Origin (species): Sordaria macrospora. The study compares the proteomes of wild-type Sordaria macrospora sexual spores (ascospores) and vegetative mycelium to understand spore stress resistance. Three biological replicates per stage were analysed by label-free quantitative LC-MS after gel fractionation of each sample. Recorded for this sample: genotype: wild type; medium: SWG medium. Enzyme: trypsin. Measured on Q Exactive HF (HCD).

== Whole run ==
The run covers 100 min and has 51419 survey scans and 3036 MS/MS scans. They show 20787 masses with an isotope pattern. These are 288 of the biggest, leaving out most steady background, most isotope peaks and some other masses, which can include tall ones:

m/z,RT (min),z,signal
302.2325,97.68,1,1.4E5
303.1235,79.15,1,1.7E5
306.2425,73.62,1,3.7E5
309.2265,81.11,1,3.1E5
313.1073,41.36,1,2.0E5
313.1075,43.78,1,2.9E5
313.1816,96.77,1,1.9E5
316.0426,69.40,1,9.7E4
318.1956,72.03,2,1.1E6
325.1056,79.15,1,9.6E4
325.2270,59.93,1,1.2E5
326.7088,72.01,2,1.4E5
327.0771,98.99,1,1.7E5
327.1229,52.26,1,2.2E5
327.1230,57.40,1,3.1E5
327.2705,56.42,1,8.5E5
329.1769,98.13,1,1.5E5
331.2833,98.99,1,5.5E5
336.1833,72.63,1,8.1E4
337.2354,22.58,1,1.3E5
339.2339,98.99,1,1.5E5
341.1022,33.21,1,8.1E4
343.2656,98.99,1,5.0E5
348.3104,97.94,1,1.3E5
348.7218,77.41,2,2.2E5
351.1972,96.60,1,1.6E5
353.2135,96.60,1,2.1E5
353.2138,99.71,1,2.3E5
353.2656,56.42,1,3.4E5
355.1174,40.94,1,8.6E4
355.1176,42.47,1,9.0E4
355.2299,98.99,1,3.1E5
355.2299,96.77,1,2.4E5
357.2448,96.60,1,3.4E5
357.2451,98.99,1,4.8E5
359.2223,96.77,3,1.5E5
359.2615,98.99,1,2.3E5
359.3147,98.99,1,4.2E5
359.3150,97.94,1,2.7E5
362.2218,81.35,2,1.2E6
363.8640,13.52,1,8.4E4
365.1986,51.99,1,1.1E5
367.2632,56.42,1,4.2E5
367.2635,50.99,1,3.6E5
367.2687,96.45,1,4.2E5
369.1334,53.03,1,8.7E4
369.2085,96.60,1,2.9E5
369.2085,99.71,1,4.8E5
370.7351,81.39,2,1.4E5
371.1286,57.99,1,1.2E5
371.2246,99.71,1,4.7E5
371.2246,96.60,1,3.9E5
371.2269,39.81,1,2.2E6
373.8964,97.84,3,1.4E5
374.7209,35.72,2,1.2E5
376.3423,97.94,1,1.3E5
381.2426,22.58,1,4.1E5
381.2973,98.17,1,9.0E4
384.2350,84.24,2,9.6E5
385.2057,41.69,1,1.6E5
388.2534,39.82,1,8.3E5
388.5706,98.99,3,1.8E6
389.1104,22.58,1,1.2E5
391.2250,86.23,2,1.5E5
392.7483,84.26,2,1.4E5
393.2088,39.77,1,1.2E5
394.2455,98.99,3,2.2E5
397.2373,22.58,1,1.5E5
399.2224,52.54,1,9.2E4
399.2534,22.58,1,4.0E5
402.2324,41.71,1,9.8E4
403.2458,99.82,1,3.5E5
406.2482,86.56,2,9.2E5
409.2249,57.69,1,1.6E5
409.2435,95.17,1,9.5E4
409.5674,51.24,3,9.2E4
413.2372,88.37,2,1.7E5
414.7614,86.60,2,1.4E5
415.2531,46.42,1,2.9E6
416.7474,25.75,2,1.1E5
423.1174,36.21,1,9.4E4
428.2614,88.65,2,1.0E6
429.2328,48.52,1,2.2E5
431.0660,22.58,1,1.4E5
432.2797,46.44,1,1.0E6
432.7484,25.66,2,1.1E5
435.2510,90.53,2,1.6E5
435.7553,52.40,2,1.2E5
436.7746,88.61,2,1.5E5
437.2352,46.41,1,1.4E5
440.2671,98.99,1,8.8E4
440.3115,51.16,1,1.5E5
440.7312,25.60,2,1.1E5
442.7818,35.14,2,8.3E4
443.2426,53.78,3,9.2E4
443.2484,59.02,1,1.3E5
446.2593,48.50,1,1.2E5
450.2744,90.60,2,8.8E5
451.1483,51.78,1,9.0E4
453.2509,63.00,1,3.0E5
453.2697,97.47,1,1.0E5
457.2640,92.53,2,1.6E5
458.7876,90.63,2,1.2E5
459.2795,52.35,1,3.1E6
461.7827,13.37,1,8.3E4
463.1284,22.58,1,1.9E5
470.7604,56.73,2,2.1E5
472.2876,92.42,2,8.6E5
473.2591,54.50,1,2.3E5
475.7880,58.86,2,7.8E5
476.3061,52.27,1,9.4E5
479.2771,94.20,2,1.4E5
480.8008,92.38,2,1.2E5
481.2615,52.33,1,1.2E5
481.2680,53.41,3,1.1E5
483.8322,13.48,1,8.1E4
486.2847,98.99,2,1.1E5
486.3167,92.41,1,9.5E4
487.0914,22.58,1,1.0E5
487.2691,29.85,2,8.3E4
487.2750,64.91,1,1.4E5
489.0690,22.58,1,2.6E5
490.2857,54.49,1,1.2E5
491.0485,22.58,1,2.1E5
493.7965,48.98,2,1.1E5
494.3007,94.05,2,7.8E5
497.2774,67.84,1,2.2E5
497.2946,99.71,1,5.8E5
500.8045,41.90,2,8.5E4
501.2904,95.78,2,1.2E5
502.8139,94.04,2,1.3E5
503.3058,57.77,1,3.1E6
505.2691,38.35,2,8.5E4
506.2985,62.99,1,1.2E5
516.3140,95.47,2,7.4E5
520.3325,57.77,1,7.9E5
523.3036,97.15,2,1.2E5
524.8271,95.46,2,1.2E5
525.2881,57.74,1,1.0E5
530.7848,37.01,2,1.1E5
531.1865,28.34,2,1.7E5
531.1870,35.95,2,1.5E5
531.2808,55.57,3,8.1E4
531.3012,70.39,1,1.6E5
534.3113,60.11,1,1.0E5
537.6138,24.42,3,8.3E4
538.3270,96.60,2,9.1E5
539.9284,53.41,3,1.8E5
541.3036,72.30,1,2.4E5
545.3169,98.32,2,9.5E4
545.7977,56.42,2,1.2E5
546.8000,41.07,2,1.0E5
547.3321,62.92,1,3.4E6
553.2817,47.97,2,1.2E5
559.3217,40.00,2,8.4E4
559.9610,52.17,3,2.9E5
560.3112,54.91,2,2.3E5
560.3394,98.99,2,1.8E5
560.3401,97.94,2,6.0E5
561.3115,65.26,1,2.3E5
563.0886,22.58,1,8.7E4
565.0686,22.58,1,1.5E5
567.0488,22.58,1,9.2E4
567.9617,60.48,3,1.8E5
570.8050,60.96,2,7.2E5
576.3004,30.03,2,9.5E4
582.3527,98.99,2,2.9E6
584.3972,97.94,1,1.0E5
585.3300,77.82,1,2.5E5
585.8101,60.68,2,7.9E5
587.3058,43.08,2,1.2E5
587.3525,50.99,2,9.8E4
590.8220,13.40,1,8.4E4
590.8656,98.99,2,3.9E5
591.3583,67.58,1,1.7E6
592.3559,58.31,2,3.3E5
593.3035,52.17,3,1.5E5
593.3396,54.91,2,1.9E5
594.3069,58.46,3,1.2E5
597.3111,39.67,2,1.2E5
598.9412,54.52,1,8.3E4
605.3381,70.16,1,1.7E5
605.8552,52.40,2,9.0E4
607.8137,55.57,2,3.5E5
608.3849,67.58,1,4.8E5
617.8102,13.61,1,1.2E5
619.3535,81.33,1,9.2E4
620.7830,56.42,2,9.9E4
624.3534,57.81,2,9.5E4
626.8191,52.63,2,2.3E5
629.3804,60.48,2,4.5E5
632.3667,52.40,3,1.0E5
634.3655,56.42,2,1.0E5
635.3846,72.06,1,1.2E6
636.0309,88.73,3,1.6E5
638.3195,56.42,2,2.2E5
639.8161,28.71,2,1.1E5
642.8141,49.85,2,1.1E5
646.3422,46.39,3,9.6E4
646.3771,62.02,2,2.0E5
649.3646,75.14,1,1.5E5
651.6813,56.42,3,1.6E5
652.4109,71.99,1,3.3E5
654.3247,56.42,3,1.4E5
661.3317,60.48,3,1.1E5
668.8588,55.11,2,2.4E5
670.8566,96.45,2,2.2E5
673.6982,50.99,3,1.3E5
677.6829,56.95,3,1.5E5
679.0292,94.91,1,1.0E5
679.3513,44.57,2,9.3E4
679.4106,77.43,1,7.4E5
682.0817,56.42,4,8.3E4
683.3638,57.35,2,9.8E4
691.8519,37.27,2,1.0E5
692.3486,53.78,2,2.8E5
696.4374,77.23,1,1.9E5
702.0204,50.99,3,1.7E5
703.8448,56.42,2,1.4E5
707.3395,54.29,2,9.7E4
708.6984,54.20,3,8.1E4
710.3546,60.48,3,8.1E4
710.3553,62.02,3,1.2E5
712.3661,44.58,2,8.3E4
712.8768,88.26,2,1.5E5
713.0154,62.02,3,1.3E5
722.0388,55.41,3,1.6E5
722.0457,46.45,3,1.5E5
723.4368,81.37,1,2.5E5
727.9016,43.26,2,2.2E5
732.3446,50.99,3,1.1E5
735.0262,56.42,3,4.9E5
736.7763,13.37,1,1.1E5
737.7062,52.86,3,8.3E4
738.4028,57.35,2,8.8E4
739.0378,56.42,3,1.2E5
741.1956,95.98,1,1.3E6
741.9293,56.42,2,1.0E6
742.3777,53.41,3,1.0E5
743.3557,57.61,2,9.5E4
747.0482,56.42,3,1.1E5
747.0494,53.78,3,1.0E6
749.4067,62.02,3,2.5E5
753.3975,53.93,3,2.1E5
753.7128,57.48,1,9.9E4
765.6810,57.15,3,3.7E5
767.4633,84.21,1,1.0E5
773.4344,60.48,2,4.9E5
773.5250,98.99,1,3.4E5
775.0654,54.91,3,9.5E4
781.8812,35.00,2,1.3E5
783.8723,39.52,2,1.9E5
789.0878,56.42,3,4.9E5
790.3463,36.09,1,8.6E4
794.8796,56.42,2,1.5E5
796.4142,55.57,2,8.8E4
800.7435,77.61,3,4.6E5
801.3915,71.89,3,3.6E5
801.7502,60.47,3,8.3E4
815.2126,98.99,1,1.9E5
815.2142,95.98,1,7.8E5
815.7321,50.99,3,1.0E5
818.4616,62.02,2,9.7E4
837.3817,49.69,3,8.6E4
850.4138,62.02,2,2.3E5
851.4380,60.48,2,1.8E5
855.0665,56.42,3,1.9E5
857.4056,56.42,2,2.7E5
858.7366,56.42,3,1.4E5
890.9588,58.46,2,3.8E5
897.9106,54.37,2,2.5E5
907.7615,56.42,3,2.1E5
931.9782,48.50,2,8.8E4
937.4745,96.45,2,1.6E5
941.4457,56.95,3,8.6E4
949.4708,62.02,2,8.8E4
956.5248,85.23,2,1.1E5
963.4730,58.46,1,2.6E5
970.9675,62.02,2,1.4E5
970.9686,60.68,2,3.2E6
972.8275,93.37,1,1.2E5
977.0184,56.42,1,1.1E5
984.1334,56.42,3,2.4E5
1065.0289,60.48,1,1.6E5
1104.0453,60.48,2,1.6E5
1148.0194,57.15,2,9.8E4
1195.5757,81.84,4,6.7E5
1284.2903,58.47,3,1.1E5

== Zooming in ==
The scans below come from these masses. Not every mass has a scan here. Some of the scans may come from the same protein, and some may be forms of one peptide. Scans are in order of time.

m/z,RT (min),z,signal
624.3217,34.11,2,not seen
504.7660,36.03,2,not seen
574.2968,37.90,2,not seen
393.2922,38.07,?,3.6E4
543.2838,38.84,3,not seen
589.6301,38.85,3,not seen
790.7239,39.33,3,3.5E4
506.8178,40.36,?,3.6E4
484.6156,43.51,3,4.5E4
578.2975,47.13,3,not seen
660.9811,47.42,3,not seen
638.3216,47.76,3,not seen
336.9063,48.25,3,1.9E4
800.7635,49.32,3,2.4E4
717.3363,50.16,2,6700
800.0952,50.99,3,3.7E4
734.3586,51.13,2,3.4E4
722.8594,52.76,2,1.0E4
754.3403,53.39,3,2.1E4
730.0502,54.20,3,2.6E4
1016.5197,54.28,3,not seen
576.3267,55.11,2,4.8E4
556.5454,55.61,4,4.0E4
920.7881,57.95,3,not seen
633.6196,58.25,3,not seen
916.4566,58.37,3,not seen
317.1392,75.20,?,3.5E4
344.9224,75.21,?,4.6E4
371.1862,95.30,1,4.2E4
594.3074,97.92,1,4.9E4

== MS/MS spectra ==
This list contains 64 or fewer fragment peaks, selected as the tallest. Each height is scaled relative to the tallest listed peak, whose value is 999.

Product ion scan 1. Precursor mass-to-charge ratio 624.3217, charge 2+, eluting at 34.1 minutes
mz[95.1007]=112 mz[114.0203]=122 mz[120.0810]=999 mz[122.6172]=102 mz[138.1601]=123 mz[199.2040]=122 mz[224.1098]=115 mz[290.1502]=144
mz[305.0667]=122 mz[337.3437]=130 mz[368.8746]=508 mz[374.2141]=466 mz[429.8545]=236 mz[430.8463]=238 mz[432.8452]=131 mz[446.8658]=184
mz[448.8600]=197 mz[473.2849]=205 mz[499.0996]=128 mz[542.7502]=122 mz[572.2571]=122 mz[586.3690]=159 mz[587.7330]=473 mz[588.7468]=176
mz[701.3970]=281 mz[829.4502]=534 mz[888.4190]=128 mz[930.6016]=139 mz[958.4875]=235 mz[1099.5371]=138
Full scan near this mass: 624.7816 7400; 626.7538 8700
Annotation: y3 +AQR (374.2141), y4 +V (473.2849), y5 +L (586.3690), y6 +D (701.3970), y7 +Q (829.4502), y8 +E (958.4875), b3 +AAF (290.1502), imm F (120.0810)
Rank 1: AAFEQDLVAQR (very high)

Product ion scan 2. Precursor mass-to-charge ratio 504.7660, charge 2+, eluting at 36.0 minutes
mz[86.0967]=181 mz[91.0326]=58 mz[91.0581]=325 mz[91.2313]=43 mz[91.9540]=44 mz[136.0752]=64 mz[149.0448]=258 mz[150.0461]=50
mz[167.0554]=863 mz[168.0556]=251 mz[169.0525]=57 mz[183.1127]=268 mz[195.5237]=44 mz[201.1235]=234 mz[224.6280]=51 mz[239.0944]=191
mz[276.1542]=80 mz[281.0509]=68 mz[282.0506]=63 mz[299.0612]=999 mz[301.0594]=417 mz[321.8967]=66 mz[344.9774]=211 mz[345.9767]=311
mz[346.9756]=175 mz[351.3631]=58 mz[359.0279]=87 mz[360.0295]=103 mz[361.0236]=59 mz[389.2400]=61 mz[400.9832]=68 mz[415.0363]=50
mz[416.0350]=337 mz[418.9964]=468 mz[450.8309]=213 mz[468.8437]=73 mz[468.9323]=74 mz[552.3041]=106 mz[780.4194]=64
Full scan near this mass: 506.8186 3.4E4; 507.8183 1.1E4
Annotation: none made
Rank 1: none found

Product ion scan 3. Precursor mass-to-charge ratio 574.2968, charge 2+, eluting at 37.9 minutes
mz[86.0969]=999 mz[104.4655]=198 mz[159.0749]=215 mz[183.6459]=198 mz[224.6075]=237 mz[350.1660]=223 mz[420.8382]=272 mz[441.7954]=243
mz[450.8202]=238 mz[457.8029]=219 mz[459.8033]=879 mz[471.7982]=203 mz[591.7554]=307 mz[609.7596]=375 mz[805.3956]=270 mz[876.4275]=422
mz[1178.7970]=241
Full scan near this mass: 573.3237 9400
Annotation: y7 (805.3956), y8 +A (876.4275), b2 +AS (159.0749), imm L/I (86.0969)
Rank 1: ASLAEELESAK (high)

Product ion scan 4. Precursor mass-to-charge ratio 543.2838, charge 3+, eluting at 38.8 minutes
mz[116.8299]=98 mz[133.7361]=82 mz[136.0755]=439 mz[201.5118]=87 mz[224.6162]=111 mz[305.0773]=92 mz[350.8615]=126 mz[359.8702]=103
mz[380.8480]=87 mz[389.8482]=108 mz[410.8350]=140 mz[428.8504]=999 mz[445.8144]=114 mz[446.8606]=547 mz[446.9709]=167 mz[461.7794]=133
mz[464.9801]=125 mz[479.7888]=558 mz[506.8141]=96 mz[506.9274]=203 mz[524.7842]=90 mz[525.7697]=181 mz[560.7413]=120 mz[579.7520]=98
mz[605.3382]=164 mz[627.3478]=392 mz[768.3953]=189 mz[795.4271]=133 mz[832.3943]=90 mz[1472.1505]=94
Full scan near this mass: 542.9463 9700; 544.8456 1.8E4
Annotation: y6 (832.3943), b6 (627.3478), b8 +PA (795.4271), y5-CH4SO (605.3382), imm Y (136.0755)
Rank 1: KAQGLEPAYSFM(+15.99)IR isolated at M+1 (very low)

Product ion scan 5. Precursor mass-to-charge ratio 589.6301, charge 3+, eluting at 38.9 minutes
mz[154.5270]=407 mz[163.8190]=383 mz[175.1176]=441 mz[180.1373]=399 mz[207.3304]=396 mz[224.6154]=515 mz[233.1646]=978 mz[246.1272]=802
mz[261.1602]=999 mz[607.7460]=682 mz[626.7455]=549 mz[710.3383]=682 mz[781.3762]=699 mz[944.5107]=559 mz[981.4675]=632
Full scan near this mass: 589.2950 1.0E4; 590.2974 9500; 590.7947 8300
Annotation: y1 +R (175.1176), y6 (710.3383), y7 +A (781.3762), b2 +LF (261.1602), a2 (233.1646)
Rank 1: LFAIANAM(+15.99)HAGYTVDR isolated at M+1 (high)

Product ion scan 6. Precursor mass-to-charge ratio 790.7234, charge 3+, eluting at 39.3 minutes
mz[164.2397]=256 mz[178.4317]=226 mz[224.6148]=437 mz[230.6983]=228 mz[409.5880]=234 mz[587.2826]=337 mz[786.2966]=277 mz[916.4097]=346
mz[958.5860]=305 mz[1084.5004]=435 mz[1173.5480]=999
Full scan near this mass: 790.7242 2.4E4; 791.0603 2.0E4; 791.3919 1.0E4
Annotation: y11 (1173.5480), y11^2 (587.2826), b8 (916.4097), b10 +PA (1084.5004)
Rank 1: AEEKTEEVPAIPETEVEAEAAK (low)

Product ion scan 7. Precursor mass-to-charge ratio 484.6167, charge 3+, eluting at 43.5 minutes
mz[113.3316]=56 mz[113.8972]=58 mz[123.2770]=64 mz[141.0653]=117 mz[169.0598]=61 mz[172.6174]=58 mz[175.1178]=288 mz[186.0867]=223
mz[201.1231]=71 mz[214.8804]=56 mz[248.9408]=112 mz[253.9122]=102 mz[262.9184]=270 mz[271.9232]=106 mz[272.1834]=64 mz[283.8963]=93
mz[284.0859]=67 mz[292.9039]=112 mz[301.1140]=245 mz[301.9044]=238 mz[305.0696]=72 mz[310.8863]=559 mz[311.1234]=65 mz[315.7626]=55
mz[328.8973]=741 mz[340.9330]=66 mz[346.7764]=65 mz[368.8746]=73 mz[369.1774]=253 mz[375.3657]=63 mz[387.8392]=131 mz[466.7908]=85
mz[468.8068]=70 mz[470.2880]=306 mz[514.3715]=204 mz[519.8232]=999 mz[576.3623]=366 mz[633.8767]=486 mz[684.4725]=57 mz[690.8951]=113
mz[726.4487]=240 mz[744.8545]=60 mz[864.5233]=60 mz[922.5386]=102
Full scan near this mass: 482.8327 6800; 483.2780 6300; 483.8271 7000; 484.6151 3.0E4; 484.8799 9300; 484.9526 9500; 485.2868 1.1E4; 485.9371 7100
Annotation: y1 +R (175.1178), y4 +LIL (514.3715), y6 +PD (726.4487), y8^2 +GR (470.2880), y9^2 +V (519.8232), y10^2 +I (576.3623), y11^2 +D (633.8767), y12^2 +N (690.8951), b2 +AN (186.0867), b3 +D (301.1140), y8-NH3 (922.5386), b2-NH3 (169.0598), b3-NH3 (284.0859)
Rank 1: ANDIVGRPDLILR (very high)

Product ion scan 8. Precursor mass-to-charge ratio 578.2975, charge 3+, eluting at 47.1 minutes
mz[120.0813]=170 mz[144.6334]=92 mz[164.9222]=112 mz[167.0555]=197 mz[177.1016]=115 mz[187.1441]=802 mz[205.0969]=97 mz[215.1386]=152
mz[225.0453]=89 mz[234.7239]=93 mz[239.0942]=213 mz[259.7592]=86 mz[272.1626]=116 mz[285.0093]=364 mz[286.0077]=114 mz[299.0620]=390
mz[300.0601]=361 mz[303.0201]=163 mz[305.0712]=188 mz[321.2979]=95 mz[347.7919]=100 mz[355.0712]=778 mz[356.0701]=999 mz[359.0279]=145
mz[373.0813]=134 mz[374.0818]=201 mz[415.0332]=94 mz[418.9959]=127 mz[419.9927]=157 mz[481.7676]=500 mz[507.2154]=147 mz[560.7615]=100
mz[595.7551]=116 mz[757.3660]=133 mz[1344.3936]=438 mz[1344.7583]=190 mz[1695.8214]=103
Annotation: y4 (507.2154), y6 +HI (757.3660), b2 +TL (215.1386), b3 +G (272.1626), a2 (187.1441), imm F (120.0813)
Rank 1: TLGFVTAADVHIAC(+57.02)EK isolated at M+1 (moderate)

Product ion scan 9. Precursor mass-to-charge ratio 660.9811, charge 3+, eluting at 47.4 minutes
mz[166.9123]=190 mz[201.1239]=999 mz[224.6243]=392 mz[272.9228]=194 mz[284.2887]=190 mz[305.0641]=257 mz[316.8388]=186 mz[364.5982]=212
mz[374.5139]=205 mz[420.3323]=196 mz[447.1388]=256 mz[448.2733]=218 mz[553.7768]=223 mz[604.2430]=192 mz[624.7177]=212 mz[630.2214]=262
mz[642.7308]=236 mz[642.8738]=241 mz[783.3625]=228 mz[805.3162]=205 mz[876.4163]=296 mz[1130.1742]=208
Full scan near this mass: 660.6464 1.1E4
Annotation: none made
Rank 1: no confident match

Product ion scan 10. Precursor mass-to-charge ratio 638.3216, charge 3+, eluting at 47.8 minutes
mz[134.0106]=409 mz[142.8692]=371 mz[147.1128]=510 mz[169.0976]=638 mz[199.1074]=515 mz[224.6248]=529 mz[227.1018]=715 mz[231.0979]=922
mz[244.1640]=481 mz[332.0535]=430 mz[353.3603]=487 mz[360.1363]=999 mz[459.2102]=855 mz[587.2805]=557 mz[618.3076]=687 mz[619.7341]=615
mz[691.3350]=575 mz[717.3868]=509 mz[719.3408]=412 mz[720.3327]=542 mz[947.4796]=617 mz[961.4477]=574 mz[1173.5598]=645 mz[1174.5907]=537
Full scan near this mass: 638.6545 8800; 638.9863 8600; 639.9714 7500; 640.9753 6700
Annotation: y1 +K (147.1128), y6 (618.3076), y7 +V (717.3868), y9 +TE (947.4796), y11 +PE (1173.5598), y11^2 (587.2805), b2 +TE (231.0979), b3 +E (360.1363), b4 +V (459.2102), int PA (169.0976), int PE-CO (199.1074), int PE (227.1018)
Rank 1: TEEVPAIPETEVEAEAAK (high)

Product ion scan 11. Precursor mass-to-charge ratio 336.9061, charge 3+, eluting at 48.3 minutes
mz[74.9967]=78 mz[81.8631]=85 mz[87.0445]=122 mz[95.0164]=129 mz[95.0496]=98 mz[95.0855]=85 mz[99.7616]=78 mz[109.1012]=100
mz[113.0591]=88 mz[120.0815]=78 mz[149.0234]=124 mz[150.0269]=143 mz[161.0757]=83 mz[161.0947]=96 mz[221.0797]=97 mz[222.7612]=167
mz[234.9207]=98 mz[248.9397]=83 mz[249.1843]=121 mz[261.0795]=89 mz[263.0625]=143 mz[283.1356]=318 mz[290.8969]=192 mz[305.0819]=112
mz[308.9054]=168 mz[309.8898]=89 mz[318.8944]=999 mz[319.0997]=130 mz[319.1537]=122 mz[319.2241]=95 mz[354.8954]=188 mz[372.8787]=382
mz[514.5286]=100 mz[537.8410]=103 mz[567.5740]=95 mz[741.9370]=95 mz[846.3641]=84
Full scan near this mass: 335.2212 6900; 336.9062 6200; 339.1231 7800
Annotation: none made
Rank 1: not identified

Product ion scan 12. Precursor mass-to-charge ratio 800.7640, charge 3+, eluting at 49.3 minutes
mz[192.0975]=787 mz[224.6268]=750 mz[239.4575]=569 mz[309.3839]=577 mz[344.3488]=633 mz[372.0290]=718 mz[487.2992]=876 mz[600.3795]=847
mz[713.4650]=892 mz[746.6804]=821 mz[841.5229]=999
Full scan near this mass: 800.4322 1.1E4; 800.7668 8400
Annotation: y4 (487.2992), y5 +L (600.3795), y6 +L (713.4650), y7 +Q (841.5229)
Rank 1: ELKDTVPAGTGM(+15.99)QNVQLLVVNR isolated at M+2 (low)

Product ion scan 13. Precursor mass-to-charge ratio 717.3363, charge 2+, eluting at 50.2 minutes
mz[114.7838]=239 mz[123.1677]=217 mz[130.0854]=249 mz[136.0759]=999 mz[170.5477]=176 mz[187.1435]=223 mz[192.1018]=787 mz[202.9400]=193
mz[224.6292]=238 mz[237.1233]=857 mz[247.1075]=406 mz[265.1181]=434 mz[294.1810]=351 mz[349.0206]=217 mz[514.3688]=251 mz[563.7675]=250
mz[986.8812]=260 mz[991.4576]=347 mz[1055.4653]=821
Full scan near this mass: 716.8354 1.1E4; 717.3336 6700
Annotation: y2 +FK (294.1810), y9 (1055.4653), b2 +YT (265.1181), y1-NH3 (130.0854), b2-H2O (247.1075), a2 (237.1233), imm Y (136.0759)
Rank 1: YTIDDM(+15.99)GVEVFK isolated at M+1 (moderate)

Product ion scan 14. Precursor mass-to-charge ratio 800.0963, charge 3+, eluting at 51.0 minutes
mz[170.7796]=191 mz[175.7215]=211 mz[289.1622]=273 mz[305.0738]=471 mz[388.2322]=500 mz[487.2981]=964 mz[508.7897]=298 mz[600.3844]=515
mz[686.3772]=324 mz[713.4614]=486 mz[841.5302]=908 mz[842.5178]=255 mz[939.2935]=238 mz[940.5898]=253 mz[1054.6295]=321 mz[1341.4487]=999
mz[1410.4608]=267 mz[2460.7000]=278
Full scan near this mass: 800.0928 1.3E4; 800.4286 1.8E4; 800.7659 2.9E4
Annotation: y2 +NR (289.1622), y3 +V (388.2322), y4 +V (487.2981), y5 +L (600.3844), y6 +L (713.4614), y7 +Q (841.5302), y8 +V (940.5898), y9 +N (1054.6295), b6 (686.3772)
Rank 1: ELKDTVPAGTGM(+15.99)QNVQLLVVNR (high)

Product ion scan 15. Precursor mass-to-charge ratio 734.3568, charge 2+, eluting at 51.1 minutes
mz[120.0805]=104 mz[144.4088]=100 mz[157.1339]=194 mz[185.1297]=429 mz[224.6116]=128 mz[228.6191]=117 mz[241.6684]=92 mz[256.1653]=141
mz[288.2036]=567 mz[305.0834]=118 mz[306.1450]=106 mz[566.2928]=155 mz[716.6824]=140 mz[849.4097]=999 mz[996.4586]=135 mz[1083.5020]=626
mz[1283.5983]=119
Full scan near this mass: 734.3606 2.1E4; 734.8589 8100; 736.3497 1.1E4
Annotation: y2 +IR (288.2036), y4 +YD (566.2928), y7 +PAD (849.4097), y9 +SF (1083.5020), y11 +AE (1283.5983), b2 +AL (185.1297), b3 +A (256.1653), a2 (157.1339), imm F (120.0805)
Rank 1: ALAESFPADYDIR (very high)

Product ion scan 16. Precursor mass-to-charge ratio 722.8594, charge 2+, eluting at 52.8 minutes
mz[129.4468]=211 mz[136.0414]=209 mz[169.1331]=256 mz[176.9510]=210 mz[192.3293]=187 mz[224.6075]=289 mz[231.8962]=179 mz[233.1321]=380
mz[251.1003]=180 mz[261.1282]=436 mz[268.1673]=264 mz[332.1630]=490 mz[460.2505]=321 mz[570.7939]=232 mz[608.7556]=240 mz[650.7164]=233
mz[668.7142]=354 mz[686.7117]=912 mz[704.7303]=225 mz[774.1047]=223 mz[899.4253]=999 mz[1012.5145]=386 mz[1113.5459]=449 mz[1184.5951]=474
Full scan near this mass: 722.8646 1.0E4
Annotation: y4 (460.2505), y7 +FYE (899.4253), y8 +L (1012.5145), y9 +T (1113.5459), y10 +A (1184.5951), b2 +M(+15.99)L (261.1282), b3 +A (332.1630), b3-CH4SO (268.1673), a2 (233.1321)
Rank 1: M(+15.99)LATLFYEPSTR (high)

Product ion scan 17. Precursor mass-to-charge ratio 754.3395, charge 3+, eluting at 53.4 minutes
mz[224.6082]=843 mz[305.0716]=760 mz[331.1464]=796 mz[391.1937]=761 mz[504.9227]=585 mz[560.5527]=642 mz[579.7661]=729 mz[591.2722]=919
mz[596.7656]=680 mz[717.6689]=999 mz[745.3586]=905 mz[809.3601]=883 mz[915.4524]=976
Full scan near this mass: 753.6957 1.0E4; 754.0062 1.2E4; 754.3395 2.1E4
Annotation: y3 +SER (391.1937), y5 +AE (591.2722), y7 +AM(+15.99) (809.3601), y9-CH4SO (915.4524), int AC(+57.02)V (331.1464)
Rank 1: LSSSAC(+57.02)VAFPTC(+57.02)GLAM(+15.99)AESER isolated at M+1 (low)

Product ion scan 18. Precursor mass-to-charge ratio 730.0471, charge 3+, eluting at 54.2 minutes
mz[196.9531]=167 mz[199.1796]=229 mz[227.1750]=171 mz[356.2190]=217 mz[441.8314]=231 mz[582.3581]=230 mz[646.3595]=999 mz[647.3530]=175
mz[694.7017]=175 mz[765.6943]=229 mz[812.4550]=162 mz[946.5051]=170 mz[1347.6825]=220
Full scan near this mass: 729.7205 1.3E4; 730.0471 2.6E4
Annotation: y6 (646.3595), y9 +NSV (946.5051), b2 +LI (227.1750), b3 +E (356.2190), b7 (812.4550), y6-CH4SO (582.3581), a2 (199.1796)
Rank 1: LIELQSQNSDINSVPAM(+15.99)ALK isolated at M+1 (moderate); LIELQSQN(+0.98)SDINSVPAM(+15.99)ALK (very low)

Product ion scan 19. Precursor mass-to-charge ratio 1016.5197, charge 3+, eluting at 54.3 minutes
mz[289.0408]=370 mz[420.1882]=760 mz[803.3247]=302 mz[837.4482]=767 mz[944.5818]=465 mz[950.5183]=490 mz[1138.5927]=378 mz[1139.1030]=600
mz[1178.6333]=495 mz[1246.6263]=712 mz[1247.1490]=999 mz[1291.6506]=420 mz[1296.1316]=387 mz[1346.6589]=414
Annotation: y7 (837.4482), y8 +L (950.5183), y10 +DI (1178.6333), y20^2 (1138.5927), y22^2 +TD (1246.6263), y20^2 M+1 (1139.1030)
Rank 1: EPQTVTDTRPTTQQGEVDILTYTPTVR isolated at M+1 (low)

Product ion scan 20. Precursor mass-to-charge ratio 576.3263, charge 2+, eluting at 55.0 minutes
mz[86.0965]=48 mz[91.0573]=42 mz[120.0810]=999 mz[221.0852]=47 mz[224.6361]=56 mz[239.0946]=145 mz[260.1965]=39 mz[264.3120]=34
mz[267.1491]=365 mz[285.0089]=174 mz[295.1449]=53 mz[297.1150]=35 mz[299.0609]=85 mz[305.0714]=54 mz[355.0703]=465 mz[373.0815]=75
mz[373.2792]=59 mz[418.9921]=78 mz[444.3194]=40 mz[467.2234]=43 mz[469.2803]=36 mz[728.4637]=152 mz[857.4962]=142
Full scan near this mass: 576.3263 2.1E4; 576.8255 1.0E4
Annotation: y2 +LK (260.1965), y3 +L (373.2792), y4 +A (444.3194), y7 +GQV (728.4637), y8 +E (857.4962), b2 +FF (295.1449), a2 (267.1491), imm L/I (86.0965), imm F (120.0810)
Rank 1: FFEGQVALLK (very high)

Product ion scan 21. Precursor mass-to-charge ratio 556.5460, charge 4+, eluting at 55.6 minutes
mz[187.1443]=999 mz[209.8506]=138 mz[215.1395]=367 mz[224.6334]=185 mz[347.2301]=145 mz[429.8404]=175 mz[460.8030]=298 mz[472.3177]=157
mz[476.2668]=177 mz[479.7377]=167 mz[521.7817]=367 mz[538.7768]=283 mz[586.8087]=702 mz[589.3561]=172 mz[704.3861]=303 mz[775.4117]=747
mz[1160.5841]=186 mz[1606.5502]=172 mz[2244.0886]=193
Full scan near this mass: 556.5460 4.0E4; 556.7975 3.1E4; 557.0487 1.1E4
Annotation: y3 +SLK (347.2301), y5 +IE (589.3561), y6 +D (704.3861), b2 +TL (215.1395), b10^2 (586.8087), a2 (187.1443)
Rank 1: TLVVIHHDEQYLADIESLK (high)

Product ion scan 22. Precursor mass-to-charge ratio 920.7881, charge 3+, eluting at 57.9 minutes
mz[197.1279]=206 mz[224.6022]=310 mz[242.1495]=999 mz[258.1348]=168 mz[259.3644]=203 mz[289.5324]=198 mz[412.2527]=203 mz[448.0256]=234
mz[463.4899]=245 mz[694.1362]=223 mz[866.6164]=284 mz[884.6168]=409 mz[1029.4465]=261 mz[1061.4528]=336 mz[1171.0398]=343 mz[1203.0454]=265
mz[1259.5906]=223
Annotation: y18^2 (1061.4528), y21^2 +GLI (1203.0454), y22^2 +L (1259.5906), b3 +AAV (242.1495), b5 +LG (412.2527)
Rank 1: AAVLGLIDTETTDERDDTM(+15.99)TITYAK isolated at M+1 (low)

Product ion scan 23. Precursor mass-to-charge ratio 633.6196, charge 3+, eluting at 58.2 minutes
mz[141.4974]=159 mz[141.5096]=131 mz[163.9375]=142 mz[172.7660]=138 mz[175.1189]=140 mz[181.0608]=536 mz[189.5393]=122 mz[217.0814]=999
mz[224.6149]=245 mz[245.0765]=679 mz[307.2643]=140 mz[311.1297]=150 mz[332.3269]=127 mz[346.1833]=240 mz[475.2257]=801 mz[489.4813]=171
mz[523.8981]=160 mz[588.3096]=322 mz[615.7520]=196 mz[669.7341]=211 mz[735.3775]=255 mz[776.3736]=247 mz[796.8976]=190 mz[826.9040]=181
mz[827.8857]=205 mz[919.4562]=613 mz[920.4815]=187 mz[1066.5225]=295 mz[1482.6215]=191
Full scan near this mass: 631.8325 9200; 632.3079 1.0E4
Annotation: y1 +R (175.1189), y3 +NG (346.1833), y4 +E (475.2257), y5 +I (588.3096), y6 +F (735.3775), y13^2 (776.3736), b2 +DE (245.0765), y8-CH4SO (919.4562), a2 (217.0814)
Rank 1: DETGLNHFTM(+15.99)FIENGR isolated at M+2 (high)

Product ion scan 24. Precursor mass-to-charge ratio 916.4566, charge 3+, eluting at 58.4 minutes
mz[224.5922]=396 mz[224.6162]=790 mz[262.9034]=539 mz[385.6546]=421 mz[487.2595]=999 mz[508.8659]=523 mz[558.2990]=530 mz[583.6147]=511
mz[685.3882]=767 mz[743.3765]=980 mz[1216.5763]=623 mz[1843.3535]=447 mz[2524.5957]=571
Annotation: y4 (487.2595), y5 +A (558.2990), y7 +GQ (743.3765), y12 (1216.5763), b7 (685.3882)
Rank 1: KTGEGVIPDFTIDSATGDSLGQAPQSR (low)

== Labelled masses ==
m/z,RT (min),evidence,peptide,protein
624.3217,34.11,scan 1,AAFEQDLVAQR,Uncharacterized protein (A0A8S8ZXP4)
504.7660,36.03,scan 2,not assigned,-
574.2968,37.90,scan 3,ASLAEELESAK,Uncharacterized protein (A0A8S8ZXP4)
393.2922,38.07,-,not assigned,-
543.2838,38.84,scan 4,KAQGLEPAYSFM(+15.99)IR isolated at M+1 (only a guess),"Sulfite reductase [NADPH] subunit beta (A0A8S8ZTY8), if the peptide is right"
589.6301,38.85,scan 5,LFAIANAM(+15.99)HAGYTVDR isolated at M+1,Pyrimidine-specific carbamoyl phosphate synthase-aspartate carbamoyl transferase (A0A8S8ZWV7)
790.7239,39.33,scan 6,AEEKTEEVPAIPETEVEAEAAK (uncertain),"PH domain-containing protein (A0A8S9A1B3), if the peptide is right"
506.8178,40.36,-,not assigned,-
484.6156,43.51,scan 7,ANDIVGRPDLILR,Pyrimidine-specific carbamoyl phosphate synthase-aspartate carbamoyl transferase (A0A8S8ZWV7)
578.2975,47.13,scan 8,TLGFVTAADVHIAC(+57.02)EK isolated at M+1 (uncertain),"Sulfite reductase [NADPH] subunit beta (A0A8S8ZTY8), if the peptide is right"
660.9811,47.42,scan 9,not assigned,-
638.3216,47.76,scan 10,TEEVPAIPETEVEAEAAK,PH domain-containing protein (A0A8S9A1B3)
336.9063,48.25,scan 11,not assigned,-
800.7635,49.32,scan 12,ELKDTVPAGTGM(+15.99)QNVQLLVVNR isolated at M+2 (uncertain),"Alpha-aminoadipate reductase (A0A8S8ZNX2), if the peptide is right"
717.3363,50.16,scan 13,YTIDDM(+15.99)GVEVFK isolated at M+1 (uncertain),"Sulfite reductase [NADPH] subunit beta (A0A8S8ZTY8), if the peptide is right"
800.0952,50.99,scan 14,ELKDTVPAGTGM(+15.99)QNVQLLVVNR,Alpha-aminoadipate reductase (A0A8S8ZNX2)
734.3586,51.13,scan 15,ALAESFPADYDIR,Pentafunctional AROM polypeptide (A0A8S8ZL03)
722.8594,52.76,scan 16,M(+15.99)LATLFYEPSTR,Pyrimidine-specific carbamoyl phosphate synthase-aspartate carbamoyl transferase (A0A8S8ZWV7)
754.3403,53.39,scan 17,LSSSAC(+57.02)VAFPTC(+57.02)GLAM(+15.99)AESER isolated at M+1 (uncertain),"Sulfite reductase [NADPH] subunit beta (A0A8S8ZTY8), if the peptide is right"
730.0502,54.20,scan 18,LIELQSQNSDINSVPAM(+15.99)ALK isolated at M+1 (uncertain),TATA-binding protein interacting (TIP20) domain-containing protein (A0A8S8ZMD9)
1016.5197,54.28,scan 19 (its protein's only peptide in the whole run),EPQTVTDTRPTTQQGEVDILTYTPTVR isolated at M+1 (uncertain),"Hydantoinase (A0A8S8ZRW5), if the peptide is right (rests on one peptide)"
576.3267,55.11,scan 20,FFEGQVALLK,"Isoleucine--tRNA ligase, cytoplasmic (A0A8S8ZH26)"
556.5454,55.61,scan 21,TLVVIHHDEQYLADIESLK,"Isoleucine--tRNA ligase, cytoplasmic (A0A8S8ZH26)"
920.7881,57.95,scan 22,AAVLGLIDTETTDERDDTM(+15.99)TITYAK isolated at M+1 (uncertain),"eIF-2-alpha kinase activator GCN1 (A0A8S8ZWV6), if the peptide is right"
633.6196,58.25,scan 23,DETGLNHFTM(+15.99)FIENGR isolated at M+2,Sulfite reductase [NADPH] subunit beta (A0A8S8ZTY8)
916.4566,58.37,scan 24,KTGEGVIPDFTIDSATGDSLGQAPQSR (uncertain),"TATA-binding protein interacting (TIP20) domain-containing protein (A0A8S8ZMD9), if the peptide is right"
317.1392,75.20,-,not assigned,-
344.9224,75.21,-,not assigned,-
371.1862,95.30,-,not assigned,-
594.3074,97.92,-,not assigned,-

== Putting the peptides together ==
- Scans 1 and 3: 2 peptides of Uncharacterized protein (SMACR_03465, A0A8S8ZXP4). These scans cover residues 854-864 and 1255-1265 of its 1436 residues.
- Scans 5, 7 and 16: 3 peptides of Pyrimidine-specific carbamoyl phosphate synthase-aspartate carbamoyl transferase (SMACR_00930, A0A8S8ZWV7). These scans cover residues 858-873, 903-915 and 1570-1581 of its 1832 residues.
- Scans 20 and 21: 2 peptides of Isoleucine--tRNA ligase, cytoplasmic (SMACR_07812, A0A8S8ZH26). These scans cover residues 660-669 and 846-864 of its 1079 residues.